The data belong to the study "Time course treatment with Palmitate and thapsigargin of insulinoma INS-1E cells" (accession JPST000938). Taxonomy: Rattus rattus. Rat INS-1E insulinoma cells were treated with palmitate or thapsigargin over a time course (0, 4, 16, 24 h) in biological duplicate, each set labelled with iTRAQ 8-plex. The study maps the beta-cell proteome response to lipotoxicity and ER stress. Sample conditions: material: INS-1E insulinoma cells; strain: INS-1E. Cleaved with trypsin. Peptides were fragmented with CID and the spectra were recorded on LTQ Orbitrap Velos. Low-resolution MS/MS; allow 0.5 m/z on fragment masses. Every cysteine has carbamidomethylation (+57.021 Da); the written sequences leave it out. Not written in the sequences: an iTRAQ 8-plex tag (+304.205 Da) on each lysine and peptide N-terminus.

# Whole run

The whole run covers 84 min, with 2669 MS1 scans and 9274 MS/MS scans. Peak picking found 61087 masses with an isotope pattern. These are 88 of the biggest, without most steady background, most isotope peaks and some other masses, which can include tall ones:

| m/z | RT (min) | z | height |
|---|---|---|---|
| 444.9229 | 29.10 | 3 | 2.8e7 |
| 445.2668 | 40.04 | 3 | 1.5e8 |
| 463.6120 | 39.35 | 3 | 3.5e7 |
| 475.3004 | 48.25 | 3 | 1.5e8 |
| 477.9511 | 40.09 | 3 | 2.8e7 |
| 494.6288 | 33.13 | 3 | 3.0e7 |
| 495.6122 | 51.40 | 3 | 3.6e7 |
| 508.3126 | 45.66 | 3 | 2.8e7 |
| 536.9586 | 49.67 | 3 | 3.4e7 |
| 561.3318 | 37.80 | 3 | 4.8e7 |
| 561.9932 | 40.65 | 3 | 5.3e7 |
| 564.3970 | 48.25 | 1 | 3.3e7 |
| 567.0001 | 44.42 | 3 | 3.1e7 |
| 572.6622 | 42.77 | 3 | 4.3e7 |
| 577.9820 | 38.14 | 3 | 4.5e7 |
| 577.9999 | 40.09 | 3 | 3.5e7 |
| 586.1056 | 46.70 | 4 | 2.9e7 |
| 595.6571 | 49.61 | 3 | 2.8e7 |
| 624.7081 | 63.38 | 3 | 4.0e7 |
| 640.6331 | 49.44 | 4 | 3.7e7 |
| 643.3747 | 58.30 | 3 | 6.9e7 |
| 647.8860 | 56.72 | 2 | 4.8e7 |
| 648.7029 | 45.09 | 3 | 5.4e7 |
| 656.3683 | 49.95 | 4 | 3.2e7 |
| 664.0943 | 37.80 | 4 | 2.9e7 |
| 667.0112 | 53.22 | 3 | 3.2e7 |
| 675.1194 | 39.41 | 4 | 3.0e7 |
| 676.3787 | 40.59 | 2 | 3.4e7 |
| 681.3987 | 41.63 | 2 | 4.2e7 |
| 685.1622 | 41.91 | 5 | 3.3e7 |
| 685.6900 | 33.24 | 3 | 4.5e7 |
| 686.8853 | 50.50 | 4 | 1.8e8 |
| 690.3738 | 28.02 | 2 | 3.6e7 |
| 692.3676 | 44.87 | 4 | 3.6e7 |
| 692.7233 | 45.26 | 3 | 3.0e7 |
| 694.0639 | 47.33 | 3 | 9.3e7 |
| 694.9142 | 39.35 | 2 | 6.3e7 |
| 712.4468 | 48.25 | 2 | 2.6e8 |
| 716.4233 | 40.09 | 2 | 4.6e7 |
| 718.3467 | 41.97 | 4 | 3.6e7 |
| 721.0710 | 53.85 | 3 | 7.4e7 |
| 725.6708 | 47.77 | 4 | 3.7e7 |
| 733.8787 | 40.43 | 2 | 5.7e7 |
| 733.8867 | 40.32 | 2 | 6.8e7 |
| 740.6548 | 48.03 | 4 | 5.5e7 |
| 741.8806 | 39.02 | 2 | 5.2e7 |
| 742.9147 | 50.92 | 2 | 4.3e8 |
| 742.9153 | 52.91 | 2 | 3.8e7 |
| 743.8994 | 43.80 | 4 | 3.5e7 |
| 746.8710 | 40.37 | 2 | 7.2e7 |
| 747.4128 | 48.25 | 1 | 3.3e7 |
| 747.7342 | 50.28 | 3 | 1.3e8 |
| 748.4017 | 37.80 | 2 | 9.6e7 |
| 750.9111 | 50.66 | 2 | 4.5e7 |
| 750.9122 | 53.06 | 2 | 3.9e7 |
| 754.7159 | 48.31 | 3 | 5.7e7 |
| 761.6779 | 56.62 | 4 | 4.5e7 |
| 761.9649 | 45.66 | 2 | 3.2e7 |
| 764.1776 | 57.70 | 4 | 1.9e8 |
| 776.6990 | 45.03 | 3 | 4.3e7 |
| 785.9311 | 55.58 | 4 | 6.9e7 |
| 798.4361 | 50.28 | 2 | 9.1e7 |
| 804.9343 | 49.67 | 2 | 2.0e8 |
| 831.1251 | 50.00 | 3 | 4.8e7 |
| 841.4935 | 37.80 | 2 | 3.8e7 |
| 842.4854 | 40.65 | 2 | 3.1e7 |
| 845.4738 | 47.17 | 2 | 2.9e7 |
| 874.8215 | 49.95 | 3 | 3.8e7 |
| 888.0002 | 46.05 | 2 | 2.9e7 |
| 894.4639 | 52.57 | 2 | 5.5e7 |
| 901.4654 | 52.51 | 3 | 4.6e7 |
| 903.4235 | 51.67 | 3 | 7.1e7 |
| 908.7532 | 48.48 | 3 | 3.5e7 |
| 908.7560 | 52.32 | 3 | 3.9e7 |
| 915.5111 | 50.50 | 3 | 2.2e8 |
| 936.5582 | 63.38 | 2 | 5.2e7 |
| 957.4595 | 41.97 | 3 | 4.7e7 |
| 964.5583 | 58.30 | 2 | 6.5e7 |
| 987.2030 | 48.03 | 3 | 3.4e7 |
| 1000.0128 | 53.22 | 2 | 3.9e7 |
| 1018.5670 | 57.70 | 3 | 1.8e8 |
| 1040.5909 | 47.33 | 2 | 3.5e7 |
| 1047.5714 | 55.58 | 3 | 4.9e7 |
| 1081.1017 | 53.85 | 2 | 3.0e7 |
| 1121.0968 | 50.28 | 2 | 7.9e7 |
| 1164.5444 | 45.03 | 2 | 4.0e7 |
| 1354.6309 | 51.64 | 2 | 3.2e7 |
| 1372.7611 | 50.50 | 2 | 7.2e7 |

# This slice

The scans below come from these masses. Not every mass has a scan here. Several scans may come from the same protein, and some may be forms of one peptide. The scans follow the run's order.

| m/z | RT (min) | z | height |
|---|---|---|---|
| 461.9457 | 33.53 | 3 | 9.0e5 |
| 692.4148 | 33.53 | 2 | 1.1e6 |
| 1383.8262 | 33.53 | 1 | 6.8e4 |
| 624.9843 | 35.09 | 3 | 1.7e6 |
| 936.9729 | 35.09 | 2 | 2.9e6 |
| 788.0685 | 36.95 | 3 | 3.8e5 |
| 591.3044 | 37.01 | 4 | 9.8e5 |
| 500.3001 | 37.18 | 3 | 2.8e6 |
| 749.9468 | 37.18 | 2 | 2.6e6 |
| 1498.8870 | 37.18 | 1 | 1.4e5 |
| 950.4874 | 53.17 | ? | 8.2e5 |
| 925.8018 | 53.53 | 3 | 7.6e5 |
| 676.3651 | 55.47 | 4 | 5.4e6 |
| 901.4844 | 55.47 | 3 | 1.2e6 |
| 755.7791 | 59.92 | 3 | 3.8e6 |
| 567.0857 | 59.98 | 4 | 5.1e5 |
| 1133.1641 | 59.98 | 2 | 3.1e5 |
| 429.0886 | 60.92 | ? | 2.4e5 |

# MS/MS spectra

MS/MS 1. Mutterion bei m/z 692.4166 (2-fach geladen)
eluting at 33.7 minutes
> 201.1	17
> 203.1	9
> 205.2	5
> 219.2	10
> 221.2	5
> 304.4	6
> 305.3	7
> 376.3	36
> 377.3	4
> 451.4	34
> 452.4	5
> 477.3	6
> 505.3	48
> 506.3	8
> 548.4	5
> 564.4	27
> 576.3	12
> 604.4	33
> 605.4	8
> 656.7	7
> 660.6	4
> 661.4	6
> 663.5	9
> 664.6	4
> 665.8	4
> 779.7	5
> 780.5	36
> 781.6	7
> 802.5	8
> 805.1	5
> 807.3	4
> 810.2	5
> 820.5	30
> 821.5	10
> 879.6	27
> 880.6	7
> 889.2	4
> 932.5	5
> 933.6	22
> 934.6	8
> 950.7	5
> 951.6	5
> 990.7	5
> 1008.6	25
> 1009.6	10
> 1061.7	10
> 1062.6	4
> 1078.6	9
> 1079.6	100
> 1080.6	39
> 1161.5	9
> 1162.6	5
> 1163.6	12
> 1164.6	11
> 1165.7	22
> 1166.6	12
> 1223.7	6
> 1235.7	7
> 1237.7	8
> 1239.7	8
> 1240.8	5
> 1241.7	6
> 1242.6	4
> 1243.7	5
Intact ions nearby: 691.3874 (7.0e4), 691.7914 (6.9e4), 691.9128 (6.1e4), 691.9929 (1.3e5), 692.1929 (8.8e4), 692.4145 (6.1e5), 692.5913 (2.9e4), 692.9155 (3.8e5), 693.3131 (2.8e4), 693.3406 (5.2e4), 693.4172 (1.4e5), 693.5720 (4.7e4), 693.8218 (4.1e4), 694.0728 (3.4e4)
Matches:
1. AEVSELK: 0.95
From: Myosin heavy chain 14 (Myh14, A0A8I6A9A3, Rattus norvegicus)
Labelled peaks: 376.3 -> b1; 377.3 -> b1 iso1; 451.4 -> y1; 452.4 -> y1 iso1; 477.3 -> a2; 505.3 -> b2; 506.3 -> b2 iso1; 564.4 -> y2; 576.3 -> a3; 604.4 -> b3; 605.4 -> b3 iso1; 780.5 -> y4; 781.6 -> y4 iso1; 802.5 -> b5-H2O; 820.5 -> b5; 821.5 -> b5 iso1; 879.6 -> y5; 880.6 -> y5 iso1; 933.6 -> b6; 934.6 -> b6 iso1; 990.7 -> y6-H2O; 1008.6 -> y6; 1009.6 -> y6 iso1

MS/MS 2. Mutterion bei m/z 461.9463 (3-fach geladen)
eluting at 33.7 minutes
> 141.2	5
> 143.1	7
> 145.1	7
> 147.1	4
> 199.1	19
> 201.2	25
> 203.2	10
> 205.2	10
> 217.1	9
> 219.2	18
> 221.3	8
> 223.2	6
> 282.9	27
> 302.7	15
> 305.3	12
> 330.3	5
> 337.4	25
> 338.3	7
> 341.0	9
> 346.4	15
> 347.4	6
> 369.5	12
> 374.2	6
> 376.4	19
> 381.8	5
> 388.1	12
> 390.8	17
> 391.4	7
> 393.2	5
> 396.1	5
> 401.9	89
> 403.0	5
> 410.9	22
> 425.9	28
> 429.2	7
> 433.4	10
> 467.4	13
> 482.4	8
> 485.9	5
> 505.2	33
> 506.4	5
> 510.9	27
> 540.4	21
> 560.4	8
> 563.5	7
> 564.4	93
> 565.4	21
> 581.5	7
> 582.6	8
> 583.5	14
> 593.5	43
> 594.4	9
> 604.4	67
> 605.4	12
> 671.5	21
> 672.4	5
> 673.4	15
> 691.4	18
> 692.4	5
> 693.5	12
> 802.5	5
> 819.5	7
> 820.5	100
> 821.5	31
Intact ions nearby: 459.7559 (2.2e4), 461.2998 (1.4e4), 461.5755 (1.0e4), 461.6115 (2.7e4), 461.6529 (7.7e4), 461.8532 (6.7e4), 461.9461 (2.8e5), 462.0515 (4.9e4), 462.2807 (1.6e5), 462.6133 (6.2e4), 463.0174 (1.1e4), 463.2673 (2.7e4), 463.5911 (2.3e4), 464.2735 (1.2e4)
Same neutral mass as scan 1, at another charge and at about the same time. Recurring here: scan 1's b1, b3, b5 and y2.
Matches:
1. AEVSELK: 0.98
From: Myosin heavy chain 14 (Myh14, A0A8I6A9A3, Rattus norvegicus)
Labelled peaks: 282.9 -> y2^2+; 337.4 -> b4-H2O^2+; 346.4 -> b4^2+; 376.4 -> b1; 381.8 -> y4-H2O^2+; 390.8 -> y4^2+; 401.9 -> b5-H2O^2+; 410.9 -> b5^2+; 467.4 -> b6^2+; 505.2 -> b2 or y6^2+; 564.4 -> y2; 565.4 -> y2 iso1; 604.4 -> b3; 605.4 -> b3 iso1; 673.4 -> b4-H2O; 691.4 -> b4; 692.4 -> b4 iso1; 693.5 -> y3; 802.5 -> b5-H2O; 820.5 -> b5; 821.5 -> b5 iso1

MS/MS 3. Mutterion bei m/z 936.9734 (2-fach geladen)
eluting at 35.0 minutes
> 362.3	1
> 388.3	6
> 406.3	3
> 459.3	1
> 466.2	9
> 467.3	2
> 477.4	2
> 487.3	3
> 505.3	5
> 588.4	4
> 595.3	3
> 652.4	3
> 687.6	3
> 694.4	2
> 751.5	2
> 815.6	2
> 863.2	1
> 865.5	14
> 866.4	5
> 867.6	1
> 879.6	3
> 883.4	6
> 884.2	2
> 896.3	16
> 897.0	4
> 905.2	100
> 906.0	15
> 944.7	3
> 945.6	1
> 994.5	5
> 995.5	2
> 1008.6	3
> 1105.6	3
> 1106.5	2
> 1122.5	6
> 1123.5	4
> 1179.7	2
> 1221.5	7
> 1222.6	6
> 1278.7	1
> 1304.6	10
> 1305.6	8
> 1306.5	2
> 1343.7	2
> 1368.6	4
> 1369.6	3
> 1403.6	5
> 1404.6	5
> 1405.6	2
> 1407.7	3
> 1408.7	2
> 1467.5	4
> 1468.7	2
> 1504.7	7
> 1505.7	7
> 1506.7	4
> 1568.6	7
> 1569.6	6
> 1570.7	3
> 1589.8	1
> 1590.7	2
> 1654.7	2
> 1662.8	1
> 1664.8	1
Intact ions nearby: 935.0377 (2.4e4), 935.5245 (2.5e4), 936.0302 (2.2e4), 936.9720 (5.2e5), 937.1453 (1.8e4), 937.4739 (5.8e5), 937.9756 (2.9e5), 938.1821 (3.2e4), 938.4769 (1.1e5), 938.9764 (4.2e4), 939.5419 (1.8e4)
Matches:
1. TVM[+15.9949]VQEGNVEGAYR: 0.99
From: Mitochondrial ribosomal protein S21 (Predicted), isoform CRA_a (Mrps21, F7FNX8, Rattus norvegicus)
Labelled peaks: 406.3 -> b1; 466.2 -> y4; 467.3 -> y4 iso1; 487.3 -> b2-H2O; 505.3 -> b2; 595.3 -> y5; 652.4 -> b3; 751.5 -> b4; 865.5 -> y8; 866.4 -> y8 iso1; 879.6 -> b5; 994.5 -> y9; 995.5 -> y9 iso1; 1008.6 -> b6; 1105.6 -> y10-NH3; 1106.5 -> y10-NH3 iso1; 1122.5 -> y10; 1123.5 -> y10 iso1; 1179.7 -> b8; 1221.5 -> y11; 1222.6 -> y11 iso1; 1278.7 -> b9; 1368.6 -> y12; 1369.6 -> y12 iso1; 1407.7 -> b10; 1408.7 -> b10 iso1; 1467.5 -> y13; 1468.7 -> y13 iso1

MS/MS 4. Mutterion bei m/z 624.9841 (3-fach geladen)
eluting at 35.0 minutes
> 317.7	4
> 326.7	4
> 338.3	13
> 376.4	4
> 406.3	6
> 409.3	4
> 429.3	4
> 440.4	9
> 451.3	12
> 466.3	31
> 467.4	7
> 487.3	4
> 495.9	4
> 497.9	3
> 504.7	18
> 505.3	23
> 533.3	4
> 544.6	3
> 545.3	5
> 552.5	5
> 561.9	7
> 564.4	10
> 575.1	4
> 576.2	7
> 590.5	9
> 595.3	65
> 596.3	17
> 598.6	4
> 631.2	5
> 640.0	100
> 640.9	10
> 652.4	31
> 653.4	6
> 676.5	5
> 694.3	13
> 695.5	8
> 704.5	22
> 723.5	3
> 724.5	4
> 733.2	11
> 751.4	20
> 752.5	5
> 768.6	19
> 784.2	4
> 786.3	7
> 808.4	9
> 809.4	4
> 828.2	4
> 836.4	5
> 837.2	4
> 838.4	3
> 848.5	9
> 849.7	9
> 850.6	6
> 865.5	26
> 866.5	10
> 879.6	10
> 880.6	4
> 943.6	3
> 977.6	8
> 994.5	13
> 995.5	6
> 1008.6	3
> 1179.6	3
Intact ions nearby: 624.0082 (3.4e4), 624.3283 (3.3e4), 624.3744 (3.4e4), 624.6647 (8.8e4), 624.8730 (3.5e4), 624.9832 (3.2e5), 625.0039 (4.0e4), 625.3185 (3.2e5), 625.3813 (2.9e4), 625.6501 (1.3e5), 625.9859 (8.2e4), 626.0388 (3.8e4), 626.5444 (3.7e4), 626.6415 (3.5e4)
Same neutral mass as scan 3, at another charge and at about the same time. Shared peaks include scan 3's b4, b5, b6, b8, y4, y5, y8 and y9.
Matches:
1. TVM[+15.9949]VQEGNVEGAYR: 0.99
From: Mitochondrial ribosomal protein S21 (Predicted), isoform CRA_a (Mrps21, F7FNX8, Rattus norvegicus)
Labelled peaks: 338.3 -> y2; 406.3 -> b1; 409.3 -> y3; 440.4 -> b5^2+; 466.3 -> y4; 467.4 -> y4 iso1; 487.3 -> b2-H2O; 497.9 -> y9^2+; 505.3 -> b2; 533.3 -> b7^2+; 561.9 -> y10^2+; 590.5 -> b8^2+; 595.3 -> y5; 596.3 -> y5 iso1; 640.0 -> b9^2+; 652.4 -> b3; 653.4 -> b3 iso1; 694.3 -> y6; 704.5 -> b10^2+; 723.5 -> a4; 733.2 -> b11^2+; 751.4 -> b4; 752.5 -> b4 iso1; 768.6 -> b12^2+; 808.4 -> y7; 809.4 -> y7 iso1; 848.5 -> y8-NH3; 865.5 -> y8; 866.5 -> y8 iso1; 879.6 -> b5; 880.6 -> b5 iso1; 994.5 -> y9; 995.5 -> y9 iso1; 1008.6 -> b6; 1179.6 -> b8

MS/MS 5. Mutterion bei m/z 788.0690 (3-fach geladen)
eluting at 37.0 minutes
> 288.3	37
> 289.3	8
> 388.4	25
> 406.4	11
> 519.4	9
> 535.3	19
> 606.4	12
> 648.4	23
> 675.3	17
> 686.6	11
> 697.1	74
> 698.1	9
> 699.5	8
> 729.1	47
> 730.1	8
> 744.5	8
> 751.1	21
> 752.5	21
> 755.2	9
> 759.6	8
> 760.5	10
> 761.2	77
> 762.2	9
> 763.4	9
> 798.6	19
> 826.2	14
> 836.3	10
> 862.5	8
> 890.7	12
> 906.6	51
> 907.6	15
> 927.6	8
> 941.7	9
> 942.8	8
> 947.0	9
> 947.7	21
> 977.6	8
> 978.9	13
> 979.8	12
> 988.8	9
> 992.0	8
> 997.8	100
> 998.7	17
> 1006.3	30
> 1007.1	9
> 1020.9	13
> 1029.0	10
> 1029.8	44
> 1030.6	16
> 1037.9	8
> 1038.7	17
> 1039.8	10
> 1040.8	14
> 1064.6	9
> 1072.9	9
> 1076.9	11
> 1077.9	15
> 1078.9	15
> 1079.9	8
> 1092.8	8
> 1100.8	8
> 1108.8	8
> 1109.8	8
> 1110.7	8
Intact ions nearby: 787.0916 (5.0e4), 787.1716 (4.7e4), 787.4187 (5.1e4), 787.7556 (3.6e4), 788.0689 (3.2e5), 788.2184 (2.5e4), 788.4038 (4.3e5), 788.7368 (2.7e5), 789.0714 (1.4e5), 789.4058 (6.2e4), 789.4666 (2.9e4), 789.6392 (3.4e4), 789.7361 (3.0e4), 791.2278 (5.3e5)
Matches:
1. TLEEEARTHEVAM[+15.9949]QELR: 0.99
From: Myosin heavy chain 14 (Myh14, A0A8I6A9A3, Rattus norvegicus)
Labelled peaks: 288.3 -> y2; 406.4 -> b1; 519.4 -> b2; 648.4 -> b3; 675.3 -> y5-NH3; 686.6 -> b9^2+; 729.1 -> y12^2+; 751.1 -> b10^2+; 836.3 -> b12^2+; 862.5 -> y7; 906.6 -> b5; 907.6 -> b5 iso1; 977.6 -> b6

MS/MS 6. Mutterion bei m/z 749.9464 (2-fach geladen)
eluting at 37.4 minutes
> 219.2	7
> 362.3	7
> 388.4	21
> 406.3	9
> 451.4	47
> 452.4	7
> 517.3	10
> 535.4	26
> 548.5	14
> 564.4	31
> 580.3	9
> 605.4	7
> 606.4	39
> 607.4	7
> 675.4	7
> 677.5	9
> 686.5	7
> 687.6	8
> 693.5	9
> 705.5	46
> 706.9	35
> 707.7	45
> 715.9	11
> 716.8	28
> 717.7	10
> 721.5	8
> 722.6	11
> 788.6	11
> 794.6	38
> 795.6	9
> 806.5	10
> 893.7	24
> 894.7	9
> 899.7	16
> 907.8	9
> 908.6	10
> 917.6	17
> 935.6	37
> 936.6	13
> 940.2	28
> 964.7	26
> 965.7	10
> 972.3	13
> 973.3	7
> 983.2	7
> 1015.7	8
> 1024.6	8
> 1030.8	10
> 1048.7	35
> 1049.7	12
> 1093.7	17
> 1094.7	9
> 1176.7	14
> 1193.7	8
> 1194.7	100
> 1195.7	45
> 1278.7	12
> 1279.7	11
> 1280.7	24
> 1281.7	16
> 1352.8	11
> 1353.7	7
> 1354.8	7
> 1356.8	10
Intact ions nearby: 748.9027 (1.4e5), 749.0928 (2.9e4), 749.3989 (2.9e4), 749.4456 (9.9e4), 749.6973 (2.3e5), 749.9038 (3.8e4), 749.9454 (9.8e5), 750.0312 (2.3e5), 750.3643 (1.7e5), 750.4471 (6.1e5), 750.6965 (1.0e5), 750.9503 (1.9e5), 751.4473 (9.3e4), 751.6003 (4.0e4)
Matches:
1. TEAVTEIK: 0.99
From: Nucleolar RNA helicase 2 (Ddx21, Q3B8Q1, Rattus norvegicus)
Labelled peaks: 406.3 -> b1; 451.4 -> y1; 452.4 -> y1 iso1; 517.3 -> b2-H2O; 535.4 -> b2; 564.4 -> y2; 606.4 -> b3; 607.4 -> b3 iso1; 675.4 -> y3-H2O; 677.5 -> a4; 687.6 -> b4-H2O; 693.5 -> y3; 705.5 -> b4; 788.6 -> b5-H2O; 794.6 -> y4; 795.6 -> y4 iso1; 806.5 -> b5; 893.7 -> y5; 894.7 -> y5 iso1; 917.6 -> b6-H2O; 935.6 -> b6; 936.6 -> b6 iso1; 964.7 -> y6; 965.7 -> y6 iso1; 1048.7 -> b7; 1049.7 -> b7 iso1; 1093.7 -> y7; 1094.7 -> y7 iso1

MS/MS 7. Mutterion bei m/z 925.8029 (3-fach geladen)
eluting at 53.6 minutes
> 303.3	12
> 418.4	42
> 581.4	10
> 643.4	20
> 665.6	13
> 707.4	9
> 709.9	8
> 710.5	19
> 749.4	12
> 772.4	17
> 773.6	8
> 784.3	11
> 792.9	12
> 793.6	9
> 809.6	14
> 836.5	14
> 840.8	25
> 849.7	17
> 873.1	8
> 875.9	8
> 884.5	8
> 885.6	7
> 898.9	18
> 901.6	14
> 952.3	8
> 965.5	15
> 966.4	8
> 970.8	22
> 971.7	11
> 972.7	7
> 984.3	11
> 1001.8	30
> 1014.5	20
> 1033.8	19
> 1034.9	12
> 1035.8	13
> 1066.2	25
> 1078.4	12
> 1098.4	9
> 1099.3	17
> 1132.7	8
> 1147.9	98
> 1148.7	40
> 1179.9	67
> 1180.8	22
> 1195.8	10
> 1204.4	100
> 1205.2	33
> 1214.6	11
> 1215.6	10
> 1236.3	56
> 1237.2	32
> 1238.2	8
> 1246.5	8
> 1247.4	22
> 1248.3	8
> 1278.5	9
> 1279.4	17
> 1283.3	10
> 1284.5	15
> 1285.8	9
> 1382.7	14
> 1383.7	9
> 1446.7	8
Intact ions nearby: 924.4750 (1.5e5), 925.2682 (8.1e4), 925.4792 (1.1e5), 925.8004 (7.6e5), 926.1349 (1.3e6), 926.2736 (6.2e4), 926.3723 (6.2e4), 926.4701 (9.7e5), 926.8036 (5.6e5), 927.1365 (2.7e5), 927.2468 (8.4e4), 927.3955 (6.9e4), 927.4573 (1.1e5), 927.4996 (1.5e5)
Matches:
1. IYEVYSRNPASLLEEQM[+15.9949]EGAR: 0.99
From: Rho guanine nucleotide exchange factor 11 (Arhgef11, F1LQS9, Rattus norvegicus)
Labelled peaks: 303.3 -> y3; 418.4 -> b1; 581.4 -> b2; 665.6 -> b8^2+; 707.4 -> y6; 710.5 -> b3; 749.4 -> b10^2+; 792.9 -> b11^2+; 809.6 -> b4; 836.5 -> y7; 840.8 -> b12-H2O^2+; 849.7 -> b12^2+; 965.5 -> y8; 966.4 -> y8 iso1; 970.8 -> b14^2+; 984.3 -> y17^2+; 1033.8 -> y18^2+; 1078.4 -> y9; 1098.4 -> y19^2+; 1099.3 -> b16^2+; 1179.9 -> y20^2+; 1446.7 -> y13

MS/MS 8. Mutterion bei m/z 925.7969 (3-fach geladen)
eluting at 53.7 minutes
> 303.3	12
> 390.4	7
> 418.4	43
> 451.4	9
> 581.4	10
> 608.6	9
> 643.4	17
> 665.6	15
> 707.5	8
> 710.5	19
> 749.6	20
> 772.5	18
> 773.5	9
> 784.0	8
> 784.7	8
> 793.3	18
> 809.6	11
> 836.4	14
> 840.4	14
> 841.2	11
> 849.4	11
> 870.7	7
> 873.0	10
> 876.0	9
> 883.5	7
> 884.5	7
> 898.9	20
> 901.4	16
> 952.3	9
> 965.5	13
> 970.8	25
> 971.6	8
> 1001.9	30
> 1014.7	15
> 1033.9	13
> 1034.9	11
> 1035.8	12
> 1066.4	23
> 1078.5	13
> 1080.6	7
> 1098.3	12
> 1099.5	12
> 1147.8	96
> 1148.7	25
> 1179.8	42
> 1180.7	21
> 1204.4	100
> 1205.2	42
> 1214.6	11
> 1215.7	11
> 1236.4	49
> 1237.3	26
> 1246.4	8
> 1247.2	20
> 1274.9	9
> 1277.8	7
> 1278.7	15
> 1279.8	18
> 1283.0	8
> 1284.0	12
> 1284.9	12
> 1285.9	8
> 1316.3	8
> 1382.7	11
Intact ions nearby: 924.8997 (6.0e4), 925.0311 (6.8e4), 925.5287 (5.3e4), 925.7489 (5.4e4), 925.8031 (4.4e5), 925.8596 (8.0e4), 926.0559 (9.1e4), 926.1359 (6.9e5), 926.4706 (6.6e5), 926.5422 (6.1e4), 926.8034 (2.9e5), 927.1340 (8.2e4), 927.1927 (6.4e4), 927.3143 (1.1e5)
Same precursor as scan 7 and at about the same time. Shared peaks include that scan's y3, y6, y7, y8, y9, y18^2+, y19^2+ and y20^2+.
Matches:
1. IYEVYSRNPASLLEEQM[+15.9949]EGAR: 0.99
From: Rho guanine nucleotide exchange factor 11 (Arhgef11, F1LQS9, Rattus norvegicus)
Labelled peaks: 303.3 -> y3; 390.4 -> a1; 418.4 -> b1; 581.4 -> b2; 608.6 -> b7^2+; 665.6 -> b8^2+; 707.5 -> y6; 710.5 -> b3; 749.6 -> b10^2+; 784.0 -> b11-H2O^2+; 793.3 -> b11^2+; 809.6 -> b4; 836.4 -> y7; 965.5 -> y8; 970.8 -> b14^2+; 1033.9 -> y18^2+; 1078.5 -> y9; 1098.3 -> y19^2+; 1179.8 -> y20^2+; 1278.7 -> y11

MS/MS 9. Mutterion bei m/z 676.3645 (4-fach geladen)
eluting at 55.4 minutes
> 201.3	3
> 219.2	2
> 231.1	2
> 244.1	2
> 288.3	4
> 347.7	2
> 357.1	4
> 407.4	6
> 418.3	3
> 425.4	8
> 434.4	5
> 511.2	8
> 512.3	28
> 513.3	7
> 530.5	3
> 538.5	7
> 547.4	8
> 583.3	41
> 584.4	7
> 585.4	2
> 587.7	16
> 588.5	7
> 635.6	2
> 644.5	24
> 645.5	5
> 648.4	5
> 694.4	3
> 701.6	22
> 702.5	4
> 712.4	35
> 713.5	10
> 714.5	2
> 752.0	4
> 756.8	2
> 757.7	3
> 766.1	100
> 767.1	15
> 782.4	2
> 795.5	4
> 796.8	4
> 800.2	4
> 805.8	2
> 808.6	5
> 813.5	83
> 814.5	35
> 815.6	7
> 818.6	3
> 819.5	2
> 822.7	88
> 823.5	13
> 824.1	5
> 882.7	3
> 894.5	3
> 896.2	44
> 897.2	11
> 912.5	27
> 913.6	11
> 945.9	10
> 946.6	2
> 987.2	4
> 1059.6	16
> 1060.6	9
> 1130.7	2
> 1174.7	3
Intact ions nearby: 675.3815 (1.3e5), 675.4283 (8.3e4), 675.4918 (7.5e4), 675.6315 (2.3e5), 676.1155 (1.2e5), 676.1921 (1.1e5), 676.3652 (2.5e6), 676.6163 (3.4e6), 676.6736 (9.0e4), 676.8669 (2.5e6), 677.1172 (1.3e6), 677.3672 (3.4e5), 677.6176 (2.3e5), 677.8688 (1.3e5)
Matches:
1. EIDRQEVINELFVTEASHLR: 0.99
From: Rho guanine nucleotide exchange factor 11 (Arhgef11, F1LQS9, Rattus norvegicus)
Labelled peaks: 288.3 -> y2; 425.4 -> y3; 434.4 -> b1; 512.3 -> y4; 513.3 -> y4 iso1; 538.5 -> b6^2+; 547.4 -> b2; 583.3 -> y5; 584.4 -> y5 iso1; 587.7 -> b7^2+; 644.5 -> b8^2+; 694.4 -> y6-H2O; 701.6 -> b9^2+; 712.4 -> y6; 713.5 -> y6 iso1; 766.1 -> b10^2+; 795.5 -> y7-H2O; 813.5 -> y7; 818.6 -> b4; 822.7 -> b11^2+; 894.5 -> y8-H2O; 896.2 -> b12^2+; 912.5 -> y8; 913.6 -> y8 iso1; 945.9 -> b13^2+; 1059.6 -> y9; 1174.7 -> b7

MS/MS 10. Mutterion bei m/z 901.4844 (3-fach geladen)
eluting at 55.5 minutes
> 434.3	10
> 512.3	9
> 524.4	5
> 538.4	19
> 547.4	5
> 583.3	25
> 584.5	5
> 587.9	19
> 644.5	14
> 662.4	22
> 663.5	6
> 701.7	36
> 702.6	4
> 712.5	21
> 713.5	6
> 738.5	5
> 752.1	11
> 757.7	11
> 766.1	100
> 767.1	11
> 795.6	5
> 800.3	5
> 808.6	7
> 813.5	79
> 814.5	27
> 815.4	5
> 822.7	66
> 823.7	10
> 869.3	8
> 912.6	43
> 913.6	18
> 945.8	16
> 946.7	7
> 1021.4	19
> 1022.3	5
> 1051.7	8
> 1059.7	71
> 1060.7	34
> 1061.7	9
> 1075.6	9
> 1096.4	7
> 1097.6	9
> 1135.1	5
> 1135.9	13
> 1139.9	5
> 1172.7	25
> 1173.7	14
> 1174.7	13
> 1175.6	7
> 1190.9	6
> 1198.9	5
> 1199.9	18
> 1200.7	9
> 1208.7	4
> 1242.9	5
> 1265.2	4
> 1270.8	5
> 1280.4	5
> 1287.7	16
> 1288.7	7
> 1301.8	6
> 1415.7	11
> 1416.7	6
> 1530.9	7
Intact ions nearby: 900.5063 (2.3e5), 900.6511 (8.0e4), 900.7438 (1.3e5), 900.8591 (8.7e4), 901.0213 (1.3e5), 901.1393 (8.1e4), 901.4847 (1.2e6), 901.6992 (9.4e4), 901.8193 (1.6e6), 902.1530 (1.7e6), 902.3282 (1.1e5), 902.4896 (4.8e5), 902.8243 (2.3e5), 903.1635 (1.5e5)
The same neutral mass as scan 9, at another charge and at about the same time. Recurring here: scan 9's b11^2+, b13^2+, y4, y5, y6, y7, y8 and y9.
Matches:
1. EIDRQEVINELFVTEASHLR: 0.99
From: Rho guanine nucleotide exchange factor 11 (Arhgef11, F1LQS9, Rattus norvegicus)
Labelled peaks: 434.3 -> b1; 512.3 -> y4; 538.4 -> b6^2+; 547.4 -> b2; 583.3 -> y5; 584.5 -> y5 iso1; 587.9 -> b7^2+; 644.5 -> b8^2+ or b3-H2O; 662.4 -> b3; 663.5 -> b3 iso1; 701.7 -> b9^2+; 712.5 -> y6; 713.5 -> y6 iso1; 766.1 -> b10^2+; 813.5 -> y7; 822.7 -> b11^2+; 912.6 -> y8; 913.6 -> y8 iso1; 945.8 -> b13^2+; 1021.4 -> y17^2+; 1051.7 -> b15-H2O^2+; 1059.7 -> y9; 1075.6 -> b6; 1096.4 -> b16^2+; 1135.1 -> y19^2+; 1139.9 -> b17^2+; 1172.7 -> y10; 1173.7 -> y10 iso1; 1270.8 -> b8-NH3; 1287.7 -> b8; 1288.7 -> b8 iso1; 1301.8 -> y11; 1415.7 -> y12; 1416.7 -> y12 iso1; 1530.9 -> b10

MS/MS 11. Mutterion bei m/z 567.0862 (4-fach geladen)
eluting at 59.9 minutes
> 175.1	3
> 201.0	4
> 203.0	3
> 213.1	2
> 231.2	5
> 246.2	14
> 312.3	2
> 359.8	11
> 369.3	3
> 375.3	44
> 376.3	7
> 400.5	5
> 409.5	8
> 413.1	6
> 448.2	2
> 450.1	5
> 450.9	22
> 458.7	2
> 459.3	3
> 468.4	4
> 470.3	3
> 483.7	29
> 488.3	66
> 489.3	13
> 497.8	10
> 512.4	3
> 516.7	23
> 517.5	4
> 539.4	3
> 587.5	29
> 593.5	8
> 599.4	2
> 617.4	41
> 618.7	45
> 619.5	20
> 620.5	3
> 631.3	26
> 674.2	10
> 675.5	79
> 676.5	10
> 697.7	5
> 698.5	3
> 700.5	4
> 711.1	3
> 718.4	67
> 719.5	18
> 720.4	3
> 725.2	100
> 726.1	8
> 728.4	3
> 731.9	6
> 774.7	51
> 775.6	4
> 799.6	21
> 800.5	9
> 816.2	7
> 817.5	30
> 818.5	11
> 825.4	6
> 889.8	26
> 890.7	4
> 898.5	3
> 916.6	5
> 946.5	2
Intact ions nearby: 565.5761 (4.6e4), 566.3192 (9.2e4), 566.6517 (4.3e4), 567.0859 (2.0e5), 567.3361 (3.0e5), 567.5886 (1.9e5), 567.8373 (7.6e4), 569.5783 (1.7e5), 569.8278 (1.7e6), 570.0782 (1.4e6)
Matches:
1. KQELELVVTELEAR: 0.99
From: Myosin heavy chain 14 (Myh14, A0A8I6A9A3, Rattus norvegicus)
Labelled peaks: 175.1 -> y1; 246.2 -> y2; 359.8 -> y6^2+; 369.3 -> b1^2+; 375.3 -> y3; 376.3 -> y3 iso1; 409.5 -> y7^2+; 470.3 -> y4-H2O; 488.3 -> y4; 489.3 -> y4 iso1; 497.8 -> b3^2+; 599.4 -> y5-H2O; 617.4 -> y5; 618.7 -> b5^2+; 675.5 -> b6^2+; 700.5 -> y6-H2O; 718.4 -> y6; 719.5 -> y6 iso1; 725.2 -> b7^2+; 774.7 -> b8^2+; 817.5 -> y7; 818.5 -> y7 iso1; 889.8 -> b10^2+; 898.5 -> y8-H2O; 916.6 -> y8

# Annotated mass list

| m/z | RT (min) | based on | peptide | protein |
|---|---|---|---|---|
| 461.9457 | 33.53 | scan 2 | AEVSELK | Myh14 |
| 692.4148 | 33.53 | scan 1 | AEVSELK | Myh14 |
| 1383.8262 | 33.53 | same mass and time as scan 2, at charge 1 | AEVSELK | Myh14 |
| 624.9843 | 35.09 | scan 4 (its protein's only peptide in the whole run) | TVM[+15.9949]VQEGNVEGAYR | Mrps21 (rests on one peptide) |
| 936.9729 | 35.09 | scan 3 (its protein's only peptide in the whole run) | TVM[+15.9949]VQEGNVEGAYR | Mrps21 (rests on one peptide) |
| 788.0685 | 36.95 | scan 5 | TLEEEARTHEVAM[+15.9949]QELR | Myh14 |
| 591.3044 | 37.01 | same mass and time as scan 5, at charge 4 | TLEEEARTHEVAM[+15.9949]QELR | Myh14 |
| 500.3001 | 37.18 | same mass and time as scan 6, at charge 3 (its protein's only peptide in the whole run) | TEAVTEIK | Ddx21 (rests on one peptide) |
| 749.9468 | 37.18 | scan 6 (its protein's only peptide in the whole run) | TEAVTEIK | Ddx21 (rests on one peptide) |
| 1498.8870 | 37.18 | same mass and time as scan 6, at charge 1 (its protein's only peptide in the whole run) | TEAVTEIK | Ddx21 (rests on one peptide) |
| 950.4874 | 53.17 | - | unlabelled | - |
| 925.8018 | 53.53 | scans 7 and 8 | IYEVYSRNPASLLEEQM[+15.9949]EGAR | Arhgef11 |
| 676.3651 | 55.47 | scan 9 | EIDRQEVINELFVTEASHLR | Arhgef11 |
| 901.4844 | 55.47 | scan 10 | EIDRQEVINELFVTEASHLR | Arhgef11 |
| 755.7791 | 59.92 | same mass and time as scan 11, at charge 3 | KQELELVVTELEAR | Myh14 |
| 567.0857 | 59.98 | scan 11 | KQELELVVTELEAR | Myh14 |
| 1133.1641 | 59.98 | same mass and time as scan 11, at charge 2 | KQELELVVTELEAR | Myh14 |
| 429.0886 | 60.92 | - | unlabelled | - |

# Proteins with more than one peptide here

- Scans 1, 2, 5 and 11: 3 peptides of Myosin heavy chain 14 (Myh14, A0A8I6A9A3, Rattus norvegicus). These scans cover residues 979-992, 1244-1260 and 1293-1299 of its 2041 residues.
- Scans 7, 8, 9 and 10: 2 peptides of Rho guanine nucleotide exchange factor 11 (Arhgef11, F1LQS9, Rattus norvegicus). These scans cover residues 228-248 and 804-823 of its 1574 residues.